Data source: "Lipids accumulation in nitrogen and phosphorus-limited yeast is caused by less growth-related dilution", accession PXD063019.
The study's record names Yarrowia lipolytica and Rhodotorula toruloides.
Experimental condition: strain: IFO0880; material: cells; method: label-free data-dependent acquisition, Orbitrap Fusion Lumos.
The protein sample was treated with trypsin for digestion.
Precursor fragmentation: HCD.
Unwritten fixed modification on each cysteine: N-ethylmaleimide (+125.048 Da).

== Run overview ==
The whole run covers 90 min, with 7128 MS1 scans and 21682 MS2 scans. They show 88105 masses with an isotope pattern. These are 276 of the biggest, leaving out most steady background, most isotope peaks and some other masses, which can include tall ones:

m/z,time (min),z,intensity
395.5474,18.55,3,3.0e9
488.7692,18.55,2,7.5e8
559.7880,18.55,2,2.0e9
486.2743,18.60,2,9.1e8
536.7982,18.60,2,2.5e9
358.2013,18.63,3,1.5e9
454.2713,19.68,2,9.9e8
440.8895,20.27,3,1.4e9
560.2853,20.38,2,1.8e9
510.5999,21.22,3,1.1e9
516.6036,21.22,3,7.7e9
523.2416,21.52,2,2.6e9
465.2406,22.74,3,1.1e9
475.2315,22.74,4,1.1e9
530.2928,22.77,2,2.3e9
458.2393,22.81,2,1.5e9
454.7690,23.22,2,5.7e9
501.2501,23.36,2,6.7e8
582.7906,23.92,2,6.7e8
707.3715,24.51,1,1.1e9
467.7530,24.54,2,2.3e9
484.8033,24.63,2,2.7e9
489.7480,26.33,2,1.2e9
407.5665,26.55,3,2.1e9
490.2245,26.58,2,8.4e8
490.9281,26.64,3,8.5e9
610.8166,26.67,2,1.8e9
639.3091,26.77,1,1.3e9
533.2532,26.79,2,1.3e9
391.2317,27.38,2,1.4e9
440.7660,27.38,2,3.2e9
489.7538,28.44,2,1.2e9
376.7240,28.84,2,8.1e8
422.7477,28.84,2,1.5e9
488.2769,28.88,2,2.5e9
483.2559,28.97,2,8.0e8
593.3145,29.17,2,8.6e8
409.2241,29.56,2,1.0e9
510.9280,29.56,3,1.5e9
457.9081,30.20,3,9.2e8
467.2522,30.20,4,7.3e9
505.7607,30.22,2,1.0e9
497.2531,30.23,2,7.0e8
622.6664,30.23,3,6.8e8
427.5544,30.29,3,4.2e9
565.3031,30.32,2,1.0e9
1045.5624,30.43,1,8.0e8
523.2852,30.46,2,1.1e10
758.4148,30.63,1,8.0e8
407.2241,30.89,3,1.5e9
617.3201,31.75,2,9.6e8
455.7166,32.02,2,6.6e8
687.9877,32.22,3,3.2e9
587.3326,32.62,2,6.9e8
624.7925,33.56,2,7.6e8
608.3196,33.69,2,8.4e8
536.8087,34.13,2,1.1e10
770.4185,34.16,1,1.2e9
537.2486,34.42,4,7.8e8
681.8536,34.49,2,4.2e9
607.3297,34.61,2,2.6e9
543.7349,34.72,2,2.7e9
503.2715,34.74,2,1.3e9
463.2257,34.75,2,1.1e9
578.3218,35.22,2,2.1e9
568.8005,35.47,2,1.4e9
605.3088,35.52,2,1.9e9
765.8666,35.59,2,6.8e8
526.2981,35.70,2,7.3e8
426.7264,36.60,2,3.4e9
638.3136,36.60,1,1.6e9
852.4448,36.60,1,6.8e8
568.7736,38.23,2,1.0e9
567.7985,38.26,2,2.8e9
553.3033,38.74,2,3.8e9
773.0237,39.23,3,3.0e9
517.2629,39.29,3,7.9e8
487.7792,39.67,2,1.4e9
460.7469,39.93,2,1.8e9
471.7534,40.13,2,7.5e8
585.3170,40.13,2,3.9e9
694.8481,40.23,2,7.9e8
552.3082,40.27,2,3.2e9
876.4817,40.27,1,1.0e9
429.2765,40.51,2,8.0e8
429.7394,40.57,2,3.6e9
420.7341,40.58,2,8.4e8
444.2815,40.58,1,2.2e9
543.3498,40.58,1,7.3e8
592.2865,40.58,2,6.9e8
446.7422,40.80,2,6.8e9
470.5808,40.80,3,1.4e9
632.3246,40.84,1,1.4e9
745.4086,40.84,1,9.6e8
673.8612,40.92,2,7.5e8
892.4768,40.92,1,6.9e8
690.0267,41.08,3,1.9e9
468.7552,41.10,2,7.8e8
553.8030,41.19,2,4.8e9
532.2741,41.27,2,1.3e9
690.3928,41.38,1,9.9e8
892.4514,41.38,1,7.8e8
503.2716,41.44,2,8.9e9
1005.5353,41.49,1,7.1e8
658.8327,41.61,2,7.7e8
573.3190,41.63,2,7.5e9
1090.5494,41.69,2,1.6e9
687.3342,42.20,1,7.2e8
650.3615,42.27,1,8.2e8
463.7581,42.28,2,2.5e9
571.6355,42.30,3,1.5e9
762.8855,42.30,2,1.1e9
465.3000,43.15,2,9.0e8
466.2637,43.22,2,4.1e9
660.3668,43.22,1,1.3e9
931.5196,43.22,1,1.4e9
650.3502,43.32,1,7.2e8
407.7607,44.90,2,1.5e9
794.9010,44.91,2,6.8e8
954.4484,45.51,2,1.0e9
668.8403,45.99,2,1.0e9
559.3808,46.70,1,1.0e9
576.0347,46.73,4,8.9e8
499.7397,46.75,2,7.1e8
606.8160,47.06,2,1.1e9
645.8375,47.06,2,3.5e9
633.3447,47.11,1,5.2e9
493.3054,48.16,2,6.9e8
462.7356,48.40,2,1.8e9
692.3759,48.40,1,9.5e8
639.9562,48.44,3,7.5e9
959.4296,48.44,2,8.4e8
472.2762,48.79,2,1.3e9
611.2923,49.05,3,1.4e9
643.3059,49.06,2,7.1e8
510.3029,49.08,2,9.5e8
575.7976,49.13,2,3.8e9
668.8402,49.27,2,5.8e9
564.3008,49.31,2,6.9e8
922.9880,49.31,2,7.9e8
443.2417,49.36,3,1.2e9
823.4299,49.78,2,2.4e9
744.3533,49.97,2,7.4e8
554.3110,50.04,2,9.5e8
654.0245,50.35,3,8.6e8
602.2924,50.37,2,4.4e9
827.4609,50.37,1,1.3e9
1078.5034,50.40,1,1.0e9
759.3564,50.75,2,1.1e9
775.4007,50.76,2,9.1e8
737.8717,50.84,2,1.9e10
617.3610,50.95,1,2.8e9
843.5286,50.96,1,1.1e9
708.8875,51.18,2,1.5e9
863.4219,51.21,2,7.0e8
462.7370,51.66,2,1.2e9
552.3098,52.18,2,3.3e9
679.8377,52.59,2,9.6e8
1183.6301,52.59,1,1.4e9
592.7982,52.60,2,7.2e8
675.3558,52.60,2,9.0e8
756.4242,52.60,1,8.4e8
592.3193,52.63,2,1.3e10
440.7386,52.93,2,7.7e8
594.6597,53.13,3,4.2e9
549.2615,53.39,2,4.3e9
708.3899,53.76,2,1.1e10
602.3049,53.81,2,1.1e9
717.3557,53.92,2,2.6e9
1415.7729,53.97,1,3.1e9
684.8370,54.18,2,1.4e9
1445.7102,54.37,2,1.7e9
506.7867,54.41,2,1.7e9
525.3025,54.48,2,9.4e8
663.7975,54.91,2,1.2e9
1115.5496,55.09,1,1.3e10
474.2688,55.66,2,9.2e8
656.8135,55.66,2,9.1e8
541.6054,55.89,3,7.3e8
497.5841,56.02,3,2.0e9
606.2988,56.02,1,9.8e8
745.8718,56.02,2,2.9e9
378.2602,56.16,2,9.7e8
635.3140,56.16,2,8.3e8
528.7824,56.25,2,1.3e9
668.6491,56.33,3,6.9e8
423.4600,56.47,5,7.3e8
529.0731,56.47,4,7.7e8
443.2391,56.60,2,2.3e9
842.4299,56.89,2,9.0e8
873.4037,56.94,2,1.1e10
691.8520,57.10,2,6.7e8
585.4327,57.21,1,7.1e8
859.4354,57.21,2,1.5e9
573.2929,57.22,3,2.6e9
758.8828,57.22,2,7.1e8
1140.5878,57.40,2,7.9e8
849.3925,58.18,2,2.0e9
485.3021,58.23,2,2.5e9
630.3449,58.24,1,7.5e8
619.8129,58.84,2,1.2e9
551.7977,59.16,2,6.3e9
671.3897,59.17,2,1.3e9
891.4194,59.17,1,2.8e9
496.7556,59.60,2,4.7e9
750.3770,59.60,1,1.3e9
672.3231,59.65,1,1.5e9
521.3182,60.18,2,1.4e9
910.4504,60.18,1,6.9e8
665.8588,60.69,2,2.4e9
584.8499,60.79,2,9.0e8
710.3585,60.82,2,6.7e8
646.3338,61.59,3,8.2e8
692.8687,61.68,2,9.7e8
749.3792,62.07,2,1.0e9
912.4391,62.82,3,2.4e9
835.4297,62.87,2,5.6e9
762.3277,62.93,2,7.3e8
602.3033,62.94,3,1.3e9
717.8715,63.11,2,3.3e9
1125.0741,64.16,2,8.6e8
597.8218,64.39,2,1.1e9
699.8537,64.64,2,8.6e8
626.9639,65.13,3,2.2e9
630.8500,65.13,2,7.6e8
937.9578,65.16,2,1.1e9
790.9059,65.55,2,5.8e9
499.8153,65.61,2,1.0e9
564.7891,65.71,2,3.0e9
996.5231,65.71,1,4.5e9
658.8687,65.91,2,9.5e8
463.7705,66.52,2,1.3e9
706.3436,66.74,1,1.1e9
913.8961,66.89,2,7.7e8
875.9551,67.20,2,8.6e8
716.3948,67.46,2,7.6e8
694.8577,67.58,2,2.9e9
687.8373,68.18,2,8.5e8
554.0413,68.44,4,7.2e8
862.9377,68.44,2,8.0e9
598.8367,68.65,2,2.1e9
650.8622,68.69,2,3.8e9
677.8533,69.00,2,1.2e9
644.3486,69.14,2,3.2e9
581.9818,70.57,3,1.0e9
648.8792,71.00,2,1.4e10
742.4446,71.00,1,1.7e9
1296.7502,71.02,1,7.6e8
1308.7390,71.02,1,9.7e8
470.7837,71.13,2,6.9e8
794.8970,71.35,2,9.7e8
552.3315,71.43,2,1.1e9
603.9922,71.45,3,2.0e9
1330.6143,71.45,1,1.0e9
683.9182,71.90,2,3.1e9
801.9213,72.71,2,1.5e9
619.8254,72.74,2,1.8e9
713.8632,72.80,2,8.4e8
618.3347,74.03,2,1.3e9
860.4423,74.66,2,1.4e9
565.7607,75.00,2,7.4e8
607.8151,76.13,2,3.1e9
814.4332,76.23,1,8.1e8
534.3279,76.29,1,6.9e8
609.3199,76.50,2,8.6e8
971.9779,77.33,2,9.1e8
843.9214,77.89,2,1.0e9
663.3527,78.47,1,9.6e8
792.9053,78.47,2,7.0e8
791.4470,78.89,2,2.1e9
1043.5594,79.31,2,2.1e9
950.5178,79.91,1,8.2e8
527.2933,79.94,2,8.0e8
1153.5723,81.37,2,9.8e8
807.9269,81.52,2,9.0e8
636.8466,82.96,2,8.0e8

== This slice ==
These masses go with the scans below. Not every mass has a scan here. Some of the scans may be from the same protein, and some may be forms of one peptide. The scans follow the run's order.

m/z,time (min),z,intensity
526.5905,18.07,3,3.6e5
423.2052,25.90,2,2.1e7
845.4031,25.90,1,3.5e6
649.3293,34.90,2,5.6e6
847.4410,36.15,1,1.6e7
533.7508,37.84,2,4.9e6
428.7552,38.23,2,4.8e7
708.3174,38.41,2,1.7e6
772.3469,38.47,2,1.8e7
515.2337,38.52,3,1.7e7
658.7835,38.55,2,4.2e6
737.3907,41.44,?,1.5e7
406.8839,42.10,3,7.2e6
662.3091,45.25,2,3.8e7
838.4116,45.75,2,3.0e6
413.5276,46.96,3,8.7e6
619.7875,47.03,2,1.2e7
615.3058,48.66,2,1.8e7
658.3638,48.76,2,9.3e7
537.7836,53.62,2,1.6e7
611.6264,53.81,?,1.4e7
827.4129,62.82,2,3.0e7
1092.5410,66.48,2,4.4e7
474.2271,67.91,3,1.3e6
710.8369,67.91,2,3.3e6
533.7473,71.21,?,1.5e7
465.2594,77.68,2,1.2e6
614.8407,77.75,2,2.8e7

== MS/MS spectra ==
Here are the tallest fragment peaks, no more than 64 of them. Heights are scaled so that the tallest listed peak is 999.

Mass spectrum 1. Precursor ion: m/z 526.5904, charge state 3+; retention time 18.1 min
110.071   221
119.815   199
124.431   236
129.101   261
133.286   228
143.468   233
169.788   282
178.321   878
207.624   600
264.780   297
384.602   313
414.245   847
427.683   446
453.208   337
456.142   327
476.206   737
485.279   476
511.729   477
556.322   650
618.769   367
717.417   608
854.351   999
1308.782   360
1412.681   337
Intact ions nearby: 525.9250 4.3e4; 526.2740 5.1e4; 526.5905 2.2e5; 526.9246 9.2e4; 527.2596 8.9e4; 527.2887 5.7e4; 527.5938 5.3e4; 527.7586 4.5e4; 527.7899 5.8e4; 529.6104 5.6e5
Likeliest peptide: (pyro)-QHAHPQDGPAAAPAAR
Reliability: 0.90
Alternatives: n/a
Assigned peaks: 414.245 is y4, 207.624 is y4 2+, 485.279 is y5 +A, 556.322 is y6 +A, 854.351 is b8, 427.683 is b8 2+, 476.206 is b9 2+ +P, 511.729 is b10 2+ +A, 110.071 is imm(H)

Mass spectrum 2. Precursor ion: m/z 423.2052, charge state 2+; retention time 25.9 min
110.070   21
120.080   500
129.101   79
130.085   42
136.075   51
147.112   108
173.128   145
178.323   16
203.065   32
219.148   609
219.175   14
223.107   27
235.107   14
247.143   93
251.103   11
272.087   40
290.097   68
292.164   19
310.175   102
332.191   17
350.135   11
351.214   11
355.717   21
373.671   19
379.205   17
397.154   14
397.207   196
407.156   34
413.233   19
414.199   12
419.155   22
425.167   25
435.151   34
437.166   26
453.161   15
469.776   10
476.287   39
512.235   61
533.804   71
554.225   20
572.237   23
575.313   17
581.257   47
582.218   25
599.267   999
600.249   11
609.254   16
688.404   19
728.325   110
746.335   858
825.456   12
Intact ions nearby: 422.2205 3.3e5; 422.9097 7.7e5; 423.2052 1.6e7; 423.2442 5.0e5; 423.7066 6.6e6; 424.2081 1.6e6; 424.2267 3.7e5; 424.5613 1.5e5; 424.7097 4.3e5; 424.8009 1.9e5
Likeliest peptide: VFSDSYK
Reliability: 0.99
Alternatives: n/a
Assigned peaks: 147.112 is y1 +K, 310.175 is y2 +Y, 397.207 is y3 +S, 512.235 is y4 +D, 599.267 is y5 +S, 746.335 is y6 +F, 373.671 is y6 2+, 247.143 is b2 +VF, 129.101 is y1-H2O, 130.085 is y1-NH3, 292.164 is y2-H2O, 581.257 is y5-H2O, 728.325 is y6-H2O, 219.148 is a2, 414.199 is parent-H2O 2+, 203.065 is internal SD, 223.107 is internal SY-CO, 235.107 is internal FS, 251.103 is internal SY, 272.087 is internal SDS-H2O, 290.097 is internal SDS, 350.135 is internal FSD, 437.166 is internal FSDS, 453.161 is internal SDSY, 120.080 is imm(F), 136.075 is imm(Y)

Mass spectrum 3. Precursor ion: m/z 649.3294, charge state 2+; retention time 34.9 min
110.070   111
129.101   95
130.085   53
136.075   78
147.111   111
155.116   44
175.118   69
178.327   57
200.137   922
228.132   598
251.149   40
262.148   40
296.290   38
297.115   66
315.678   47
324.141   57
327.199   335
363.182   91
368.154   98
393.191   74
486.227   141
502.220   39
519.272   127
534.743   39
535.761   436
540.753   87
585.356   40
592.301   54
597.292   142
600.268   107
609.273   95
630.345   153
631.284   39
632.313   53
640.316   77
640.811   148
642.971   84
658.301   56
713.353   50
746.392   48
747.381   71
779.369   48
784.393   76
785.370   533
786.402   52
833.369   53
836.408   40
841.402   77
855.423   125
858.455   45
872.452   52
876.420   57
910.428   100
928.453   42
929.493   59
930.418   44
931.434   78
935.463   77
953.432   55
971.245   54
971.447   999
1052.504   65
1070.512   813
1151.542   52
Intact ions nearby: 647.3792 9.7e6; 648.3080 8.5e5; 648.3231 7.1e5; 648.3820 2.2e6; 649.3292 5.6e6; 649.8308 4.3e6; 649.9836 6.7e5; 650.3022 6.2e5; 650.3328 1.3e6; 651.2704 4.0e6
Likeliest peptide: NIVWHEGVSQ(deam)K
Reliability: 0.98
Alternatives: n/a
Assigned peaks: 147.111 is y1 +K, 363.182 is y3 +SQ(deam), 519.272 is y5 +GV, 785.370 is y7 +HE, 393.191 is y7 2+, 971.447 is y8 +W, 486.227 is y8 2+, 1070.512 is y9 +V, 535.761 is y9 2+, 592.301 is y10 2+ +I, 228.132 is b2 +NI, 327.199 is b3 +V, 779.369 is b6 +WHE, 935.463 is b8 +GV, 1151.542 is b10 +SQ(deam), 129.101 is y1-H2O, 130.085 is y1-NH3, 631.284 is y6-NH3, 953.432 is y8-H2O, 1052.504 is y9-H2O, 200.137 is a2, 640.316 is parent-H2O 2+, 640.811 is parent-NH3 2+, 324.141 is internal WH, 110.070 is imm(H)

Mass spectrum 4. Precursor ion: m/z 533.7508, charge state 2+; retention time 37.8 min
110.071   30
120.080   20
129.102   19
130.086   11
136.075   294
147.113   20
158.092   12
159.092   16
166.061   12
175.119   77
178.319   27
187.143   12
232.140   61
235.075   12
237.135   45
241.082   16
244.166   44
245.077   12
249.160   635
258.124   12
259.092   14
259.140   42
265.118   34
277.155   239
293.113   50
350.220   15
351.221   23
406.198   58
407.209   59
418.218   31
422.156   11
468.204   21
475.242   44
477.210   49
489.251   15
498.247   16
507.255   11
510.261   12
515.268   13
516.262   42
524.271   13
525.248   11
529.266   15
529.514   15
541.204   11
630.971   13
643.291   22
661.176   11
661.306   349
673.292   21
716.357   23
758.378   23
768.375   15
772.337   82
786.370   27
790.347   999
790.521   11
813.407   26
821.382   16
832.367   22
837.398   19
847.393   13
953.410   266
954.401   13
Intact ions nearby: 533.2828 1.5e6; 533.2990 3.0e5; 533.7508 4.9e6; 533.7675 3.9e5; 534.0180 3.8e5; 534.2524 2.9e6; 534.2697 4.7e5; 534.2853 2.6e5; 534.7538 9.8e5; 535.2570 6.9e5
Likeliest peptide: LYEEGGWGR
Reliability: 0.95
Alternatives: n/a
Assigned peaks: 175.119 is y1 +R, 232.140 is y2 +G, 418.218 is y3 +W, 475.242 is y4 +G, 661.306 is y6 +EG, 790.347 is y7 +E, 953.410 is y8 +Y, 477.210 is y8 2+, 277.155 is b2 +LY, 406.198 is b3 +E, 158.092 is y1-NH3, 258.124 is y5-NH3 2+, 643.291 is y6-H2O, 772.337 is y7-H2O, 468.204 is y8-H2O 2+, 249.160 is a2, 241.082 is internal EE-H2O, 259.092 is internal EE, 265.118 is internal YE-CO, 293.113 is internal YE, 422.156 is internal YEE, 136.075 is imm(Y), 159.092 is imm(W)

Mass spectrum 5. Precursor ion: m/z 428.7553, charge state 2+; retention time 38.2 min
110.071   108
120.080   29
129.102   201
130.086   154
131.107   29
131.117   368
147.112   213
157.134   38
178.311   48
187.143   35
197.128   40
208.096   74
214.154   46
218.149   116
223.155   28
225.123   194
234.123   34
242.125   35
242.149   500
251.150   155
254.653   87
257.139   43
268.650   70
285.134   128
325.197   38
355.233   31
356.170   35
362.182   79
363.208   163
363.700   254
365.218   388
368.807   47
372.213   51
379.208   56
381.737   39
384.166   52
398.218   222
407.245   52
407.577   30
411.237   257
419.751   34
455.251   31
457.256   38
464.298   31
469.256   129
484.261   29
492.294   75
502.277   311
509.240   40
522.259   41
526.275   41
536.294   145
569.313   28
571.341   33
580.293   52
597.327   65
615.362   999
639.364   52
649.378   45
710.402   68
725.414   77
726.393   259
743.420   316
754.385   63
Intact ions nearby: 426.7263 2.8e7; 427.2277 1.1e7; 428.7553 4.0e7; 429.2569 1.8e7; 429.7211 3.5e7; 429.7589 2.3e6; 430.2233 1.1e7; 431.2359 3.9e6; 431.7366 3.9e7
Likeliest peptide: LQLHFAK
Reliability: 0.99
Alternatives: n/a
Assigned peaks: 147.112 is y1 +K, 218.149 is y2 +A, 365.218 is y3 +F, 502.277 is y4 +H, 615.362 is y5 +L, 743.420 is y6 +Q, 372.213 is y6 2+, 242.149 is b2 +LQ, 355.233 is b3 +L, 492.294 is b4 +H, 639.364 is b5 +F, 710.402 is b6 +A, 129.102 is y1-H2O, 130.086 is y1-NH3, 726.393 is y6-NH3, 363.700 is y6-NH3 2+, 225.123 is b2-NH3, 214.154 is a2, 464.298 is a4, 419.751 is parent-H2O 2+, 223.155 is internal LH-CO, 251.150 is internal LH, 257.139 is internal HF-CO, 285.134 is internal HF, 356.170 is internal HFA, 379.208 is internal QLH, 398.218 is internal LHF, 469.256 is internal LHFA, 526.275 is internal QLHF, 110.071 is imm(H), 120.080 is imm(F)

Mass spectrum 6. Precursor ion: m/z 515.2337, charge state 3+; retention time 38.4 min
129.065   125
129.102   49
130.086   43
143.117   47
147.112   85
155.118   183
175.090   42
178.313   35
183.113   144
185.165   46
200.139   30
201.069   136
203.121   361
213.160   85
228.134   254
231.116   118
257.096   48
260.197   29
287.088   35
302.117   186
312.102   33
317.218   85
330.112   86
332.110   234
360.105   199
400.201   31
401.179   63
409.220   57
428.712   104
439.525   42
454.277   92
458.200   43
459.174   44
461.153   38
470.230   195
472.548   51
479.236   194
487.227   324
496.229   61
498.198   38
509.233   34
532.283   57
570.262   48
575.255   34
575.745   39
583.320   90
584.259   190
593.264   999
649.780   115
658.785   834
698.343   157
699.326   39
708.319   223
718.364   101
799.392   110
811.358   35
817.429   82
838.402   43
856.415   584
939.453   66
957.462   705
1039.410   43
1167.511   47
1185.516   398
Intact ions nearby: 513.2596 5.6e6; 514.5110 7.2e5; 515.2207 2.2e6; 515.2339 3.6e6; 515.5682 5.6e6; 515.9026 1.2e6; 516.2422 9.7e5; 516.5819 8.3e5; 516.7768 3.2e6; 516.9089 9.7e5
Likeliest peptide: GAVMCTGTDEHGLK
Reliability: 0.99
Alternatives: n/a
Assigned peaks: 147.112 is y1 +K, 260.197 is y2 +L, 317.218 is y3 +G, 454.277 is y4 +H, 583.320 is y5 +E, 698.343 is y6 +D, 799.392 is y7 +T, 400.201 is y7 2+, 856.415 is y8 +G, 428.712 is y8 2+, 957.462 is y9 +T, 479.236 is y9 2+, 1185.516 is y10 +C, 593.264 is y10 2+, 658.785 is y11 2+ +M, 439.525 is y11 3+, 708.319 is y12 2+ +V, 472.548 is y12 3+, 496.229 is y13 3+ +A, 129.065 is b2 +GA, 228.134 is b3 +V, 129.102 is y1-H2O, 130.086 is y1-NH3, 838.402 is y8-H2O, 939.453 is y9-H2O, 470.230 is y9-H2O 2+, 1167.511 is y10-H2O, 584.259 is y10-H2O 2+, 649.780 is y11-H2O 2+, 200.139 is a3, 509.233 is parent-H2O 3+, 203.121 is internal VM-CO, 231.116 is internal VM, 302.117 is internal CT-CO, 312.102 is internal CT-H2O, 330.112 is internal CT, 332.110 is internal MC-CO, 360.105 is internal MC, 459.174 is internal VMC, 461.153 is internal MCT

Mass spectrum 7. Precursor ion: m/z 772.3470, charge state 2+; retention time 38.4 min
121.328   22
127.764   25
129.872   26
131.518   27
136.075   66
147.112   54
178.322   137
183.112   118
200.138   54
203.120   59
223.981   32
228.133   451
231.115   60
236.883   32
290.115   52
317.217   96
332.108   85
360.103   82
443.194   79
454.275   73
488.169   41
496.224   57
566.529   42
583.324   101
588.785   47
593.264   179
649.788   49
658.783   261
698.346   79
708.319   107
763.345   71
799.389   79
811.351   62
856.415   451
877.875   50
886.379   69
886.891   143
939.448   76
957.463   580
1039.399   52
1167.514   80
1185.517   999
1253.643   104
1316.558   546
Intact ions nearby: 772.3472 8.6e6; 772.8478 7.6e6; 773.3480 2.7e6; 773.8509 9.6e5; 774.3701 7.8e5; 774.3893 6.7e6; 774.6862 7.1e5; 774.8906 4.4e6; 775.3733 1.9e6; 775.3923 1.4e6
Same neutral mass as scan 6, in a different charge state and at about the same time. Shared peaks include that scan's y6, y7, y8, y9, y10, y10 2+, y11 2+ and y12 2+.
Likeliest peptide: GAVMCTGTDEHGLK
Reliability: 0.99
Alternatives: n/a
Assigned peaks: 147.112 is y1 +K, 317.217 is y3 +GL, 454.275 is y4 +H, 583.324 is y5 +E, 698.346 is y6 +D, 799.389 is y7 +T, 856.415 is y8 +G, 957.463 is y9 +T, 1185.517 is y10 +C, 593.264 is y10 2+, 1316.558 is y11 +M, 658.783 is y11 2+, 708.319 is y12 2+ +V, 228.133 is b3 +GAV, 939.448 is y9-H2O, 1167.514 is y10-H2O, 200.138 is a3, 763.345 is parent-H2O 2+, 203.120 is internal VM-CO, 231.115 is internal VM, 332.108 is internal MC-CO, 360.103 is internal MC

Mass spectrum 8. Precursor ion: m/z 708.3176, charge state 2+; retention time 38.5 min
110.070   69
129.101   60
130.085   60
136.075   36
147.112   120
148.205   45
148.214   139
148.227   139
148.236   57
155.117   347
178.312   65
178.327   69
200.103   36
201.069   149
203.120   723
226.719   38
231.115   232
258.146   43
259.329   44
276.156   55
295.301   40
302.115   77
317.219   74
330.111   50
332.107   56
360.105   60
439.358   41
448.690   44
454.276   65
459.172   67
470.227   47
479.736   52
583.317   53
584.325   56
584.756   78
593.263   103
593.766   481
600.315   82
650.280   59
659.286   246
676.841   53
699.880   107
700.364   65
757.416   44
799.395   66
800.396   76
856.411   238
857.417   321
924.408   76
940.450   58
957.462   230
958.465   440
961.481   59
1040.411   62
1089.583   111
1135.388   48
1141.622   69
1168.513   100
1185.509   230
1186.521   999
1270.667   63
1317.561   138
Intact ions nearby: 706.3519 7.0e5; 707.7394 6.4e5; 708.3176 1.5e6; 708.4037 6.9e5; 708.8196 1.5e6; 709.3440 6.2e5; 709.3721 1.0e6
Relative to scan 6, this peptide measures about 128.06 Da lighter. Shared peaks include scan 6's y3, y4, y5, y7, y8, y9, y10 and y10 2+.
Likeliest peptide: VMCTGTDEHGLK
Reliability: 0.99
Alternatives: n/a
Assigned peaks: 147.112 is y1 +K, 317.219 is y3 +GL, 454.276 is y4 +H, 583.317 is y5 +E, 799.395 is y7 +TD, 856.411 is y8 +G, 957.462 is y9 +T, 1185.509 is y10 +C, 593.263 is y10 2+, 231.115 is b2 +VM, 459.172 is b3 +C, 129.101 is y1-H2O, 130.085 is y1-NH3, 940.450 is y9-NH3, 470.227 is y9-H2O 2+, 584.756 is y10-NH3 2+, 650.280 is y11-NH3 2+, 203.120 is a2, 110.070 is imm(H)

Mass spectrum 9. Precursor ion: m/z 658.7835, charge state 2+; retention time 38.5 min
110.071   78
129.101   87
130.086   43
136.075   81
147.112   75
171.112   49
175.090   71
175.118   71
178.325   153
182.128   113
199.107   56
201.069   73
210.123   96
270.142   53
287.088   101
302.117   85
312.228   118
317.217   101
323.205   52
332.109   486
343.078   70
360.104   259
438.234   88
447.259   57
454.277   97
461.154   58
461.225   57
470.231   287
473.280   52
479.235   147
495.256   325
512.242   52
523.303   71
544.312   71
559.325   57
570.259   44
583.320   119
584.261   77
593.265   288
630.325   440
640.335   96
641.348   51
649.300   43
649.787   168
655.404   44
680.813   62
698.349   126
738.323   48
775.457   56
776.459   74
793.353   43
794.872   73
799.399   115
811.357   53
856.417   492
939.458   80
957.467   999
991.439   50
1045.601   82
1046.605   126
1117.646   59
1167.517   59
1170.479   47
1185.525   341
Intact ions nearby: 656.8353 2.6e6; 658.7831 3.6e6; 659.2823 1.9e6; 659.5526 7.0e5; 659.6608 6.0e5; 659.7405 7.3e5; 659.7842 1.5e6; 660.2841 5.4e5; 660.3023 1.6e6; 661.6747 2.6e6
Relative to scan 8, the neutral mass is about 99.07 Da lighter. Recurring here: scan 8's y3, y4, y5, y7, y8, y9, y10 and y10 2+. Shifted by that mass: scan 8's b3 to 360.104 (b2 here).
Likeliest peptide: MCTGTDEHGLK
Reliability: 0.99
Alternatives: n/a
Assigned peaks: 147.112 is y1 +K, 317.217 is y3 +GL, 454.277 is y4 +H, 583.320 is y5 +E, 698.349 is y6 +D, 799.399 is y7 +T, 856.417 is y8 +G, 957.467 is y9 +T, 479.235 is y9 2+, 1185.525 is y10 +C, 593.265 is y10 2+, 360.104 is b2 +MC, 461.154 is b3 +T, 129.101 is y1-H2O, 130.086 is y1-NH3, 939.458 is y9-H2O, 470.231 is y9-H2O 2+, 1167.517 is y10-H2O, 584.261 is y10-H2O 2+, 332.109 is a2, 649.787 is parent-H2O 2+, 171.112 is internal GL, 110.071 is imm(H)

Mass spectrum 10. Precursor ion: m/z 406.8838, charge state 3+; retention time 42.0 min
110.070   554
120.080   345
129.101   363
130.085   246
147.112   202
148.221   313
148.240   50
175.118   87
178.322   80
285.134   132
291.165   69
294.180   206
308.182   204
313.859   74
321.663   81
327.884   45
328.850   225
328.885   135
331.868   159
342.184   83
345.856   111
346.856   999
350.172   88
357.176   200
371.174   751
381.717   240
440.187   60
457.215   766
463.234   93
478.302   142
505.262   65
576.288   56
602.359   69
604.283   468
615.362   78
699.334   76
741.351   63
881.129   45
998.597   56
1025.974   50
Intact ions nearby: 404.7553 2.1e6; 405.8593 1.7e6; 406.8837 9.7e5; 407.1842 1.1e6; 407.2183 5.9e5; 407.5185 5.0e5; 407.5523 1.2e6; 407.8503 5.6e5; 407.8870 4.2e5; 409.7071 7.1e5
Likeliest peptide: RNADFHALFK
Reliability: 0.99
Alternatives: n/a
Assigned peaks: 147.112 is y1 +K, 294.180 is y2 +F, 478.302 is y4 +AL, 615.362 is y5 +H, 308.182 is y5 2+, 381.717 is y6 2+ +F, 342.184 is b3 +RNA, 457.215 is b4 +D, 604.283 is b5 +F, 371.174 is b6 2+ +H, 463.234 is b8 2+ +AL, 129.101 is y1-H2O, 130.085 is y1-NH3, 440.187 is b4-NH3, 576.288 is a5, 285.134 is internal FH, 110.070 is imm(H), 120.080 is imm(F)

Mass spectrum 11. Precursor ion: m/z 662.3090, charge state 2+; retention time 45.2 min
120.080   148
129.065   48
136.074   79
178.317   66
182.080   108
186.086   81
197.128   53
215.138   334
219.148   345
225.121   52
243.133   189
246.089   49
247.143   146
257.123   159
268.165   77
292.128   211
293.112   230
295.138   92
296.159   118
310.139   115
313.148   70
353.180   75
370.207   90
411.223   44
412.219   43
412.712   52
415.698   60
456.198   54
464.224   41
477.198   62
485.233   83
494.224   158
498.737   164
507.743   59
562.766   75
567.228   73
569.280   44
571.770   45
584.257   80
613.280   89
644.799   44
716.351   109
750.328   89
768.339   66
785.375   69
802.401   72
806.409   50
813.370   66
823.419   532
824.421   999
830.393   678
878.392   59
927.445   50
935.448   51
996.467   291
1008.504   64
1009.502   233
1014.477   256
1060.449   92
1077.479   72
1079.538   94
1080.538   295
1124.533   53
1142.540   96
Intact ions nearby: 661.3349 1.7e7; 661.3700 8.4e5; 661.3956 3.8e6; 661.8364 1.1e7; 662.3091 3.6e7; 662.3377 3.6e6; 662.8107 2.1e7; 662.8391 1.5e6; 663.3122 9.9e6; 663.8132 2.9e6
Likeliest peptide: FVQGHFNPSQY
Reliability: 0.99
Alternatives: n/a
Assigned peaks: 182.080 is y1 +Y, 310.139 is y2 +Q, 494.224 is y4 +PS, 1077.479 is y9, 247.143 is b2 +FV, 569.280 is b5 +QGH, 716.351 is b6 +F, 830.393 is b7 +N, 415.698 is b7 2+, 927.445 is b8 +P, 464.224 is b8 2+, 1014.477 is b9 +S, 507.743 is b9 2+, 1142.540 is b10 +Q, 571.770 is b10 2+, 292.128 is y2-H2O, 293.112 is y2-NH3, 477.198 is y4-NH3, 1060.449 is y9-NH3, 813.370 is b7-NH3, 996.467 is b9-H2O, 498.737 is b9-H2O 2+, 1124.533 is b10-H2O, 562.766 is b10-H2O 2+, 219.148 is a2, 802.401 is a7, 186.086 is internal QG, 295.138 is internal PSQ-H2O, 313.148 is internal PSQ, 456.198 is internal GHFN, 120.080 is imm(F), 136.074 is imm(Y)

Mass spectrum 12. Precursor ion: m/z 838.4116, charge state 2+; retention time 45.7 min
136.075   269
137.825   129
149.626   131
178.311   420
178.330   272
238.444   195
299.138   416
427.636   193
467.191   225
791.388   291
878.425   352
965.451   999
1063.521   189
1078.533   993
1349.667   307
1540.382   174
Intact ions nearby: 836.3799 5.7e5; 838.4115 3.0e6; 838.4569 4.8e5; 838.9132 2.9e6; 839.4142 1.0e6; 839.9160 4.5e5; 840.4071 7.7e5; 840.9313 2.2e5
Likeliest peptide: YYSAILSSGSSTGPSAK
Reliability: 0.90
Alternatives: n/a
Assigned peaks: 791.388 is y9, 878.425 is y10 +S, 965.451 is y11 +S, 1078.533 is y12 +L, 467.191 is b4-H2O, 299.138 is a2, 136.075 is imm(Y)

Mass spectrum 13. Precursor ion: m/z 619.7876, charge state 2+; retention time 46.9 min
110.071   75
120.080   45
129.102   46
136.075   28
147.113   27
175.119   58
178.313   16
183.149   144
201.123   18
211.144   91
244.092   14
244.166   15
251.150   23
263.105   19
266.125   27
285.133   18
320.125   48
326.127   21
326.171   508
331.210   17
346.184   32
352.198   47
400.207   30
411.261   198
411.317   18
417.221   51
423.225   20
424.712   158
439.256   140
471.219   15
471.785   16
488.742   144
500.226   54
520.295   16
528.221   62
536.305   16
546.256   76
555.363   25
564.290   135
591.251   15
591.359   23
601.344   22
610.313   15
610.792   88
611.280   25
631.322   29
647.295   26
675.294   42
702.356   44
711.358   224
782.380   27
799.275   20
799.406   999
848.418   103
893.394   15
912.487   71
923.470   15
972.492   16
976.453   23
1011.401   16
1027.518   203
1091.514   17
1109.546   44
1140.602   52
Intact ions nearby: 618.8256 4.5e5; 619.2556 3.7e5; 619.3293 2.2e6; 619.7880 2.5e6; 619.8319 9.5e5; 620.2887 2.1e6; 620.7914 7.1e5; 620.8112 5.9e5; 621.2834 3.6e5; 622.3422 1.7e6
Likeliest peptide: FDGAHFFAGNR
Reliability: 0.99
Alternatives: n/a
Assigned peaks: 175.119 is y1 +R, 346.184 is y3 +GN, 417.221 is y4 +A, 564.290 is y5 +F, 711.358 is y6 +F, 848.418 is y7 +H, 424.712 is y7 2+, 488.742 is y9 2+ +GA, 1091.514 is y10 +D, 546.256 is y10 2+, 263.105 is b2 +FD, 320.125 is b3 +G, 528.221 is b5 +AH, 675.294 is b6 +F, 893.394 is b8 +FA, 500.226 is a5, 647.295 is a6, 611.280 is parent-NH3 2+, 244.092 is internal DGA, 266.125 is internal GAH, 110.071 is imm(H), 120.080 is imm(F)

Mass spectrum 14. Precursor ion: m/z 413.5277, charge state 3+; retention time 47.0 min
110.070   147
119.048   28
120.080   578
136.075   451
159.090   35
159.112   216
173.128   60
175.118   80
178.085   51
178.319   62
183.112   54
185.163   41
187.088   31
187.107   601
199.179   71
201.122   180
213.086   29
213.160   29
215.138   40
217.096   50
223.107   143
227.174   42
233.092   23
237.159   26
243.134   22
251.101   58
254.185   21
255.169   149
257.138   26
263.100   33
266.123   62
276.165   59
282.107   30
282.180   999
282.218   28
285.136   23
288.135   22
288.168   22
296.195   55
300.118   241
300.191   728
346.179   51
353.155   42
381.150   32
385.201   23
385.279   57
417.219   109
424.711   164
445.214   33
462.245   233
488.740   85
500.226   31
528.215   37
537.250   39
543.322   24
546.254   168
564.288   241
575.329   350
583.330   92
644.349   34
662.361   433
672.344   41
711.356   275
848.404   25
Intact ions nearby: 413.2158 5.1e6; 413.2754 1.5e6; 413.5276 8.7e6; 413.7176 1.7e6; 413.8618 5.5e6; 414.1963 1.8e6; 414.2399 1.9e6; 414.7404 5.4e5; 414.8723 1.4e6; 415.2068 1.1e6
The same neutral mass as scan 13, at another charge and at about the same time. The peaks in common include that scan's y3, y4, y5, y6, y7, y7 2+, y9 2+ and y10 2+.
Likeliest peptide: FDGAHFFAGNR
Reliability: 0.99
Alternatives: n/a
Assigned peaks: 175.118 is y1 +R, 346.179 is y3 +GN, 417.219 is y4 +A, 564.288 is y5 +F, 711.356 is y6 +F, 848.404 is y7 +H, 424.711 is y7 2+, 488.740 is y9 2+ +GA, 546.254 is y10 2+ +D, 263.100 is b2 +FD, 528.215 is b5 +GAH, 537.250 is y10-H2O 2+, 500.226 is a5, 266.123 is internal GAH, 381.150 is internal DGAH, 110.070 is imm(H), 120.080 is imm(F)

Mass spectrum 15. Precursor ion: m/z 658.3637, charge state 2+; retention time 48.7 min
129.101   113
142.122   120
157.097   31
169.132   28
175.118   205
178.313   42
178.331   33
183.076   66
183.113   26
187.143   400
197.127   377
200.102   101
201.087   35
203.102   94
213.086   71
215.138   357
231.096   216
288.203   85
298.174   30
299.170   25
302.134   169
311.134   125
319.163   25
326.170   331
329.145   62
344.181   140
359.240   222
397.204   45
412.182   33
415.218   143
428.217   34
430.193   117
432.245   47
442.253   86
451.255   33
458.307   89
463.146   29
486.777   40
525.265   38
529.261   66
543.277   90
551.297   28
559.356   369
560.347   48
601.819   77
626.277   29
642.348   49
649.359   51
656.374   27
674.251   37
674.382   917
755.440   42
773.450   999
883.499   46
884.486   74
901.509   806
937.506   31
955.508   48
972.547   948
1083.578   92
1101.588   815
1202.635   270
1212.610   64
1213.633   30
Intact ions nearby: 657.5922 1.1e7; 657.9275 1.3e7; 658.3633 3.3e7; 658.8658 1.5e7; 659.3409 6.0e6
Likeliest peptide: ITEAQVDTVALR
Reliability: 0.99
Alternatives: n/a
Assigned peaks: 175.118 is y1 +R, 288.203 is y2 +L, 359.240 is y3 +A, 458.307 is y4 +V, 559.356 is y5 +T, 674.382 is y6 +D, 773.450 is y7 +V, 901.509 is y8 +Q, 451.255 is y8 2+, 972.547 is y9 +A, 486.777 is y9 2+, 1101.588 is y10 +E, 551.297 is y10 2+, 1202.635 is y11 +T, 601.819 is y11 2+, 215.138 is b2 +IT, 344.181 is b3 +E, 415.218 is b4 +A, 543.277 is b5 +Q, 642.348 is b6 +V, 656.374 is y6-H2O, 755.440 is y7-H2O, 883.499 is y8-H2O, 884.486 is y8-NH3, 442.253 is y8-H2O 2+, 1083.578 is y10-H2O, 197.127 is b2-H2O, 326.170 is b3-H2O, 397.204 is b4-H2O, 525.265 is b5-H2O, 187.143 is a2, 649.359 is parent-H2O 2+, 183.076 is internal EA-H2O, 200.102 is internal AQ, 201.087 is internal EA, 203.102 is internal TE-CO, 213.086 is internal TE-H2O, 231.096 is internal TE, 299.170 is internal AQV, 302.134 is internal TEA, 311.134 is internal EAQ-H2O, 329.145 is internal EAQ, 430.193 is internal TEAQ

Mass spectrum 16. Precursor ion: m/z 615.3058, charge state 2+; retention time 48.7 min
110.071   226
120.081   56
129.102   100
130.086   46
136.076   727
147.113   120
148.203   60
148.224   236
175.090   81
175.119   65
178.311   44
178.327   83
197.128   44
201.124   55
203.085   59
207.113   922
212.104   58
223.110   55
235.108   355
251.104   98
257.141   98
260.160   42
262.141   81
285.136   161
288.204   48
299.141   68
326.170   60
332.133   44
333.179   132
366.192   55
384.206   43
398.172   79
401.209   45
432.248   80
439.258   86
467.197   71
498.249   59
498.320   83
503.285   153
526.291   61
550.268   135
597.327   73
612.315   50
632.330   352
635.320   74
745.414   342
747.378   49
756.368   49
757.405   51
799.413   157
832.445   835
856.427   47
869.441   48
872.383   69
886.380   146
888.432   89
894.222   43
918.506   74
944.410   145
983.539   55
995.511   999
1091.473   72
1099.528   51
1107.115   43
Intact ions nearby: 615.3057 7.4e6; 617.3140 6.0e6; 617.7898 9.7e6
Likeliest peptide: AYYSIEAVADK
Reliability: 0.99
Alternatives: n/a
Assigned peaks: 147.113 is y1 +K, 262.141 is y2 +D, 333.179 is y3 +A, 432.248 is y4 +V, 503.285 is y5 +A, 632.330 is y6 +E, 745.414 is y7 +I, 832.445 is y8 +S, 995.511 is y9 +Y, 235.108 is b2 +AY, 398.172 is b3 +Y, 129.102 is y1-H2O, 130.086 is y1-NH3, 467.197 is b4-H2O, 207.113 is a2, 201.124 is internal SI, 223.110 is internal YS-CO, 251.104 is internal YS, 401.209 is internal SIEA, 136.076 is imm(Y)

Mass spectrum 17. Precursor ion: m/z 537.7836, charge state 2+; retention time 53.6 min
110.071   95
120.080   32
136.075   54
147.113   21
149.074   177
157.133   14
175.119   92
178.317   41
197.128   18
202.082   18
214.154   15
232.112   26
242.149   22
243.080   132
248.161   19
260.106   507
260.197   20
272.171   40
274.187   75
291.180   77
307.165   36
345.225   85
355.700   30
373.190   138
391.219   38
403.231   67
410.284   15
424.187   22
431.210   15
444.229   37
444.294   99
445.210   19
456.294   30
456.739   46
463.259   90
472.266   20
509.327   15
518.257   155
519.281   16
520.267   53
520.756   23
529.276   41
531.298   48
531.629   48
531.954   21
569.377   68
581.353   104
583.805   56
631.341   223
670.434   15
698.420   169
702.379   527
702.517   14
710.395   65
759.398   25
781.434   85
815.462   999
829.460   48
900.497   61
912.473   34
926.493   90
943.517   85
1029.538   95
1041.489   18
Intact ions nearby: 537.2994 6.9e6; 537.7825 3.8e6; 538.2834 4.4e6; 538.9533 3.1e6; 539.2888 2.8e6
Likeliest peptide: MQLAIDEVR
Reliability: 0.99
Alternatives: n/a
Assigned peaks: 175.119 is y1 +R, 274.187 is y2 +V, 403.231 is y3 +E, 518.257 is y4 +D, 631.341 is y5 +I, 702.379 is y6 +A, 815.462 is y7 +L, 943.517 is y8 +Q, 472.266 is y8 2+, 260.106 is b2 +MQ, 373.190 is b3 +L, 444.229 is b4 +A, 307.165 is y5-H2O 2+, 926.493 is y8-NH3, 463.259 is y8-H2O 2+, 243.080 is b2-NH3, 232.112 is a2, 529.276 is parent-NH3 2+, 214.154 is internal QL-CO, 242.149 is internal QL

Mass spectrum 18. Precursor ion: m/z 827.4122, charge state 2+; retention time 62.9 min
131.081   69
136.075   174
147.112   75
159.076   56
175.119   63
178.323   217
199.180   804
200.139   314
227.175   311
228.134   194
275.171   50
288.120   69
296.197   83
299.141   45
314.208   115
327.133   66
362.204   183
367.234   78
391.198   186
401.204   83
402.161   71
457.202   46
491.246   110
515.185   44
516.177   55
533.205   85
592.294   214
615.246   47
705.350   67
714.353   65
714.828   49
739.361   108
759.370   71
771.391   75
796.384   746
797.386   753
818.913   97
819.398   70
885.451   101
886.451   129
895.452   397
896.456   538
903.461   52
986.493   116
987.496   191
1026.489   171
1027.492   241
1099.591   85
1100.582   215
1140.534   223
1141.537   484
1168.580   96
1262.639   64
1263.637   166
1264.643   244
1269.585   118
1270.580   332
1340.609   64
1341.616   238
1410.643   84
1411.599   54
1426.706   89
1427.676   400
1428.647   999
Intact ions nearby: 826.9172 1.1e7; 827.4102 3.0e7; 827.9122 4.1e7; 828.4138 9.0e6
Likeliest peptide: LISAENMVGFTESQK
Reliability: 0.99
Alternatives: n/a
Assigned peaks: 147.112 is y1 +K, 275.171 is y2 +Q, 362.204 is y3 +S, 491.246 is y4 +E, 592.294 is y5 +T, 739.361 is y6 +F, 796.384 is y7 +G, 895.452 is y8 +V, 1026.489 is y9 +M, 1140.534 is y10 +N, 1269.585 is y11 +E, 1340.609 is y12 +A, 227.175 is b2 +LI, 314.208 is b3 +S, 759.370 is b7, 296.197 is b3-H2O, 367.234 is b4-H2O, 199.180 is a2, 288.120 is internal SAE, 401.204 is internal ISAE, 402.161 is internal SAEN, 797.386 is y7 isotope

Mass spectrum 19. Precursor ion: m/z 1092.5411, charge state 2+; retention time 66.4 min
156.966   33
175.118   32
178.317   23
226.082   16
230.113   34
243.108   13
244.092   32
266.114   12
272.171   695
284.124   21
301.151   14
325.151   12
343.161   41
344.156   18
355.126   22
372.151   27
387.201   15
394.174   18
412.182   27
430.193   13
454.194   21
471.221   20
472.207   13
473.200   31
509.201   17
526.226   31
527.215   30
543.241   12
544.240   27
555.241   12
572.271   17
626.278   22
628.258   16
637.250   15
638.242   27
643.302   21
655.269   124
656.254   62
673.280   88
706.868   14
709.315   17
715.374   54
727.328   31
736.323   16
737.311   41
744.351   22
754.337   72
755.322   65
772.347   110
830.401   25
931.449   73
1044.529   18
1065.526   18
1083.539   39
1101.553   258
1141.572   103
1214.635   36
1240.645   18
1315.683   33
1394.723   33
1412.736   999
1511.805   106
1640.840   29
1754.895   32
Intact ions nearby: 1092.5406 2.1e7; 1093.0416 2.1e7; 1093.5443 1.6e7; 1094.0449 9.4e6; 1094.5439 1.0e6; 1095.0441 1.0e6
Likeliest peptide: EATQNEVPTIGITDTNLDPR
Reliability: 0.99
Alternatives: n/a
Assigned peaks: 175.118 is y1 +R, 272.171 is y2 +P, 387.201 is y3 +D, 715.374 is y6 +TNL, 830.401 is y7 +D, 931.449 is y8 +T, 1044.529 is y9 +I, 1101.553 is y10 +G, 1214.635 is y11 +I, 1315.683 is y12 +T, 1412.736 is y13 +P, 706.868 is y13 2+, 1511.805 is y14 +V, 1640.840 is y15 +E, 1754.895 is y16 +N, 430.193 is b4, 544.240 is b5 +N, 673.280 is b6 +E, 772.347 is b7 +V, 1083.539 is b10 +PTI, 1394.723 is y13-H2O, 284.124 is b3-H2O, 412.182 is b4-H2O, 526.226 is b5-H2O, 527.215 is b5-NH3, 655.269 is b6-H2O, 656.254 is b6-NH3, 754.337 is b7-H2O, 755.322 is b7-NH3, 1065.526 is b10-H2O, 744.351 is a7, 226.082 is internal NE-H2O, 230.113 is internal TQ, 243.108 is internal QN, 244.092 is internal NE, 301.151 is internal ATQ, 325.151 is internal NEV-H2O, 343.161 is internal NEV, 344.156 is internal TQN, 372.151 is internal QNE, 471.221 is internal QNEV, 473.200 is internal TQNE

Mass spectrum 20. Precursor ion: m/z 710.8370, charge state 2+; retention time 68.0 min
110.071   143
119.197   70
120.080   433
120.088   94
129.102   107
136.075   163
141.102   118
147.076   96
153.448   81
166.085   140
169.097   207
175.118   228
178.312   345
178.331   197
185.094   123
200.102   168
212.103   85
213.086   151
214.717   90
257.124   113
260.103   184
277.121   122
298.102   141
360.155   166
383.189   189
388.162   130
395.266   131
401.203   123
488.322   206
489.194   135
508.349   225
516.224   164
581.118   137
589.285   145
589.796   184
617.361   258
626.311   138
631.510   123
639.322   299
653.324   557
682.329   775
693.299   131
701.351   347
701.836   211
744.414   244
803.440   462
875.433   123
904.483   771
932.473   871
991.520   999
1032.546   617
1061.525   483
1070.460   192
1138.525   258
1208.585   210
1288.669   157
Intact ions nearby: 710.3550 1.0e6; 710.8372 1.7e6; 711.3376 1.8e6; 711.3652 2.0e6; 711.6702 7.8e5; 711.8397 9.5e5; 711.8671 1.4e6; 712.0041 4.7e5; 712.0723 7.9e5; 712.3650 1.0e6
Likeliest peptide: DPFEGMTFAHLR
Reliability: 0.99
Alternatives: n/a
Assigned peaks: 175.118 is y1 +R, 744.414 is y6, 932.473 is y8 +GM, 1061.525 is y9 +E, 1208.585 is y10 +F, 653.324 is y11 2+ +P, 213.086 is b2 +DP, 360.155 is b3 +F, 489.194 is b4 +E, 185.094 is a2, 701.836 is parent-H2O 2+, 110.071 is imm(H), 120.080 is imm(F)

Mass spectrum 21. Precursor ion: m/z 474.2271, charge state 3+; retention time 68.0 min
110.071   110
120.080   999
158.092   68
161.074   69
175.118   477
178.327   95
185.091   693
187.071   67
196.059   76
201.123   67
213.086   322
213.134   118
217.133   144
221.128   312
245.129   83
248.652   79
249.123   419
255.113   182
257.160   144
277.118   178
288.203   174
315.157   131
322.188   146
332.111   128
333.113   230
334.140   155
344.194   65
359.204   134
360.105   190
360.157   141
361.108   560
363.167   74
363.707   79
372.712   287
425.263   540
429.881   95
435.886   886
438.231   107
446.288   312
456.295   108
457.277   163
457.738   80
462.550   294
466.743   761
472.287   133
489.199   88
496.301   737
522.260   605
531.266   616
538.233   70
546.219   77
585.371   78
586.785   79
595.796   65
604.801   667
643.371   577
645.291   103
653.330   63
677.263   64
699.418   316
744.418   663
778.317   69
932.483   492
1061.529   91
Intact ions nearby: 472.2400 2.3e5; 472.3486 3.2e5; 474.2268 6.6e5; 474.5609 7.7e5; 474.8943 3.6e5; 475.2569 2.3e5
The same neutral mass as scan 20, at another charge and at about the same time. Shared peaks include scan 20's b2, b3, b4, y1, y6, y8, y9 and y11 2+.
Likeliest peptide: DPFEGMTFAHLR
Reliability: 0.99
Alternatives: n/a
Assigned peaks: 175.118 is y1 +R, 288.203 is y2 +L, 425.263 is y3 +H, 213.134 is y3 2+, 496.301 is y4 +A, 248.652 is y4 2+, 643.371 is y5 +F, 322.188 is y5 2+, 744.418 is y6 +T, 372.712 is y6 2+, 438.231 is y7 2+ +M, 932.483 is y8 +G, 466.743 is y8 2+, 1061.529 is y9 +E, 531.266 is y9 2+, 604.801 is y10 2+ +F, 653.330 is y11 2+ +P, 435.886 is y11 3+, 213.086 is b2 +DP, 360.157 is b3 +F, 489.199 is b4 +E, 546.219 is b5 +G, 677.263 is b6 +M, 778.317 is b7 +T, 158.092 is y1-NH3, 363.707 is y6-H2O 2+, 457.738 is y8-H2O 2+, 522.260 is y9-H2O 2+, 595.796 is y10-H2O 2+, 185.091 is a2, 187.071 is internal EG, 217.133 is internal PF-CO, 221.128 is internal TF-CO, 245.129 is internal PF, 249.123 is internal TF, 277.118 is internal FE, 334.140 is internal FEG, 110.071 is imm(H), 120.080 is imm(F)

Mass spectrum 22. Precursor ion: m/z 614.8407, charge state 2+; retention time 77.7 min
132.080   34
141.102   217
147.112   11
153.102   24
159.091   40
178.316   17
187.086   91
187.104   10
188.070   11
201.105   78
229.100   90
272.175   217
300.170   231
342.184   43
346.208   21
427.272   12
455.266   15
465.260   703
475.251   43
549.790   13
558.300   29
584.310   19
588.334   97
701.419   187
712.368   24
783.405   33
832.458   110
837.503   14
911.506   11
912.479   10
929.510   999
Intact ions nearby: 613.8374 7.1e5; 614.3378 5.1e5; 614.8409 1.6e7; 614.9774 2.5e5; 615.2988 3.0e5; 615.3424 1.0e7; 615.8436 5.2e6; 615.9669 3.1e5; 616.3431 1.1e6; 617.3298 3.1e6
Likeliest peptide: LWPMILEQAK
Reliability: 0.99
Alternatives: n/a
Assigned peaks: 147.112 is y1 +K, 346.208 is y3 +QA, 475.251 is y4 +E, 588.334 is y5 +L, 701.419 is y6 +I, 832.458 is y7 +M, 929.510 is y8 +P, 465.260 is y8 2+, 558.300 is y9 2+ +W, 300.170 is b2 +LW, 911.506 is y8-H2O, 912.479 is y8-NH3, 549.790 is y9-NH3 2+, 272.175 is a2, 201.105 is internal PM-CO, 229.100 is internal PM, 342.184 is internal PMI, 455.266 is internal PMIL, 584.310 is internal PMILE, 712.368 is internal PMILEQ, 159.091 is imm(W)

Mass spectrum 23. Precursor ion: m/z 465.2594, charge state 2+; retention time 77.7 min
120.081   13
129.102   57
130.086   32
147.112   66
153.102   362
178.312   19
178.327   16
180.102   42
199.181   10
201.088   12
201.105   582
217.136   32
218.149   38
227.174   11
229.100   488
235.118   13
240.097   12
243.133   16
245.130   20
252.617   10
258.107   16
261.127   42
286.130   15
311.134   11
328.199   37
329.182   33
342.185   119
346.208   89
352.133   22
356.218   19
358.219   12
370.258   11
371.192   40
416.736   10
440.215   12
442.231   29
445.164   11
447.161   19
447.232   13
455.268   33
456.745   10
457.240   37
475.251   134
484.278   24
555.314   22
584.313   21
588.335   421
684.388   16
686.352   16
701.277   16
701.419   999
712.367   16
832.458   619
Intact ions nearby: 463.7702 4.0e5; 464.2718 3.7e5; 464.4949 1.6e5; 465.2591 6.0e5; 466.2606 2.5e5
Relative to scan 22, the neutral mass is about 299.16 Da lighter. Shared peaks include that scan's y1, y3, y4, y5, y6 and y7.
Likeliest peptide: PMILEQAK
Reliability: 0.99
Alternatives: n/a
Assigned peaks: 147.112 is y1 +K, 218.149 is y2 +A, 346.208 is y3 +Q, 475.251 is y4 +E, 588.335 is y5 +L, 701.419 is y6 +I, 832.458 is y7 +M, 416.736 is y7 2+, 229.100 is b2 +PM, 342.185 is b3 +I, 455.268 is b4 +L, 584.313 is b5 +E, 712.367 is b6 +Q, 129.102 is y1-H2O, 130.086 is y1-NH3, 328.199 is y3-H2O, 329.182 is y3-NH3, 457.240 is y4-H2O, 684.388 is y6-NH3, 201.105 is a2, 456.745 is parent-NH3 2+, 199.181 is internal IL-CO, 217.136 is internal MI-CO, 227.174 is internal IL, 240.097 is internal EQ-H2O, 243.133 is internal LE, 245.130 is internal MI, 258.107 is internal EQ, 356.218 is internal ILE, 371.192 is internal LEQ, 442.231 is internal LEQA, 484.278 is internal ILEQ

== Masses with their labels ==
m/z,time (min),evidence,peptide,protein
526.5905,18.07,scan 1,(pyro)-QHAHPQDGPAAAPAAR,Protein OS-9 homolog (A0A0K3C794)
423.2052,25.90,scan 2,VFSDSYK,Vesicular-fusion protein SEC18 (A0A0K3CPB9)
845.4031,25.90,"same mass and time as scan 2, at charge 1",VFSDSYK,Vesicular-fusion protein SEC18 (A0A0K3CPB9)
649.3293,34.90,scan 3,NIVWHEGVSQ(deam)K,Adenylyl-sulfate kinase (A0A061AW89)
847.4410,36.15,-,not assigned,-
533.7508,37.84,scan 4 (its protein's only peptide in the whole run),LYEEGGWGR,Mitochondrial carrier protein (A0A511KJ96) (rests on one peptide)
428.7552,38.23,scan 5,LQLHFAK,"L-2-hydroxyglutarate dehydrogenase, mitochondrial (A0A0K3CKF0)"
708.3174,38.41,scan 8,VMCTGTDEHGLK,"Probable methionine--tRNA ligase, mitochondrial (A0A0K3CHM2)"
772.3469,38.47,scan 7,GAVMCTGTDEHGLK,"Probable methionine--tRNA ligase, mitochondrial (A0A0K3CHM2)"
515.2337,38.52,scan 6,GAVMCTGTDEHGLK,"Probable methionine--tRNA ligase, mitochondrial (A0A0K3CHM2)"
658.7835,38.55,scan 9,MCTGTDEHGLK,"Probable methionine--tRNA ligase, mitochondrial (A0A0K3CHM2)"
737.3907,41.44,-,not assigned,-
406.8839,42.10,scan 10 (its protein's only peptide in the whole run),RNADFHALFK,VASt domain-containing protein (A0A0K3CJ17) (rests on one peptide)
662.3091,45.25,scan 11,FVQGHFNPSQY,Ribosomal RNA-processing protein 44 (A0A0K3C816)
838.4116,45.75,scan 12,YYSAILSSGSSTGPSAK,Ribosomal RNA-processing protein 44 (A0A0K3C816)
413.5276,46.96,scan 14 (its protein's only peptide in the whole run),FDGAHFFAGNR,BY PROTMAP: gi|342320215|gb|EGU12157.1| Proteophosphoglycan 5 [Rhodotorula glutinis ATCC 204091] (A0A0K3CMY0) (rests on one peptide)
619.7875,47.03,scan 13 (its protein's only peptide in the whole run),FDGAHFFAGNR,BY PROTMAP: gi|342320215|gb|EGU12157.1| Proteophosphoglycan 5 [Rhodotorula glutinis ATCC 204091] (A0A0K3CMY0) (rests on one peptide)
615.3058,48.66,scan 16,AYYSIEAVADK,Acyl-CoA N-acyltransferase (A0A0K3CA32)
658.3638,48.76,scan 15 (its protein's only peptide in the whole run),ITEAQVDTVALR,Proteophosphoglycan ppg4 (A0A0K3C6G3) (rests on one peptide)
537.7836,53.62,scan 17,MQLAIDEVR,"L-2-hydroxyglutarate dehydrogenase, mitochondrial (A0A0K3CKF0)"
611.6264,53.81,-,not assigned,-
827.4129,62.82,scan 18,LISAENMVGFTESQK,Vesicular-fusion protein SEC18 (A0A0K3CPB9)
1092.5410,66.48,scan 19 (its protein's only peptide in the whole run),EATQNEVPTIGITDTNLDPR,"Ribosomal protein S2, flavodoxin-like domain-containing protein (A0A2T0AFW5) (rests on one peptide)"
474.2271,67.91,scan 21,DPFEGMTFAHLR,Protein OS-9 homolog (A0A0K3C794)
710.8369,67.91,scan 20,DPFEGMTFAHLR,Protein OS-9 homolog (A0A0K3C794)
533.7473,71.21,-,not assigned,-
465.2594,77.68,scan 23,PMILEQAK,Acyl-CoA N-acyltransferase (A0A0K3CA32)
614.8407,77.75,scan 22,LWPMILEQAK,Acyl-CoA N-acyltransferase (A0A0K3CA32)

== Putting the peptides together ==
- Scans 1, 20 and 21: 2 peptides of Protein OS-9 homolog (FGENESH: predicted gene_1.559, A0A0K3C794). These scans cover residues 466-481 and 992-1003 of its 1448 residues.
- Scans 2 and 18: 2 peptides of Vesicular-fusion protein SEC18 (FGENESH: predicted gene_17.193, A0A0K3CPB9). These scans cover residues 634-648 and 655-661 of its 821 residues.
- Scans 5 and 17: 2 peptides of L-2-hydroxyglutarate dehydrogenase, mitochondrial (FGENESH: predicted gene_12.165, A0A0K3CKF0). These scans cover residues 264-270 and 348-356 of its 447 residues.
- Scans 6, 7, 8 and 9: 3 peptides of Probable methionine--tRNA ligase, mitochondrial (FGENESH: predicted gene_7.383, A0A0K3CHM2). These scans cover residues 82-95 of its 578 residues.
- Scans 11 and 12: 2 peptides of Ribosomal RNA-processing protein 44 (FGENESH: predicted gene_3.156, A0A0K3C816). These scans cover residues 165-181 and 286-296 of its 1020 residues.
- Scans 16, 22 and 23: 3 peptides of Acyl-CoA N-acyltransferase (FGENESH: predicted gene_3.40, A0A0K3CA32). These scans cover residues 269-279 and 386-395 of its 396 residues.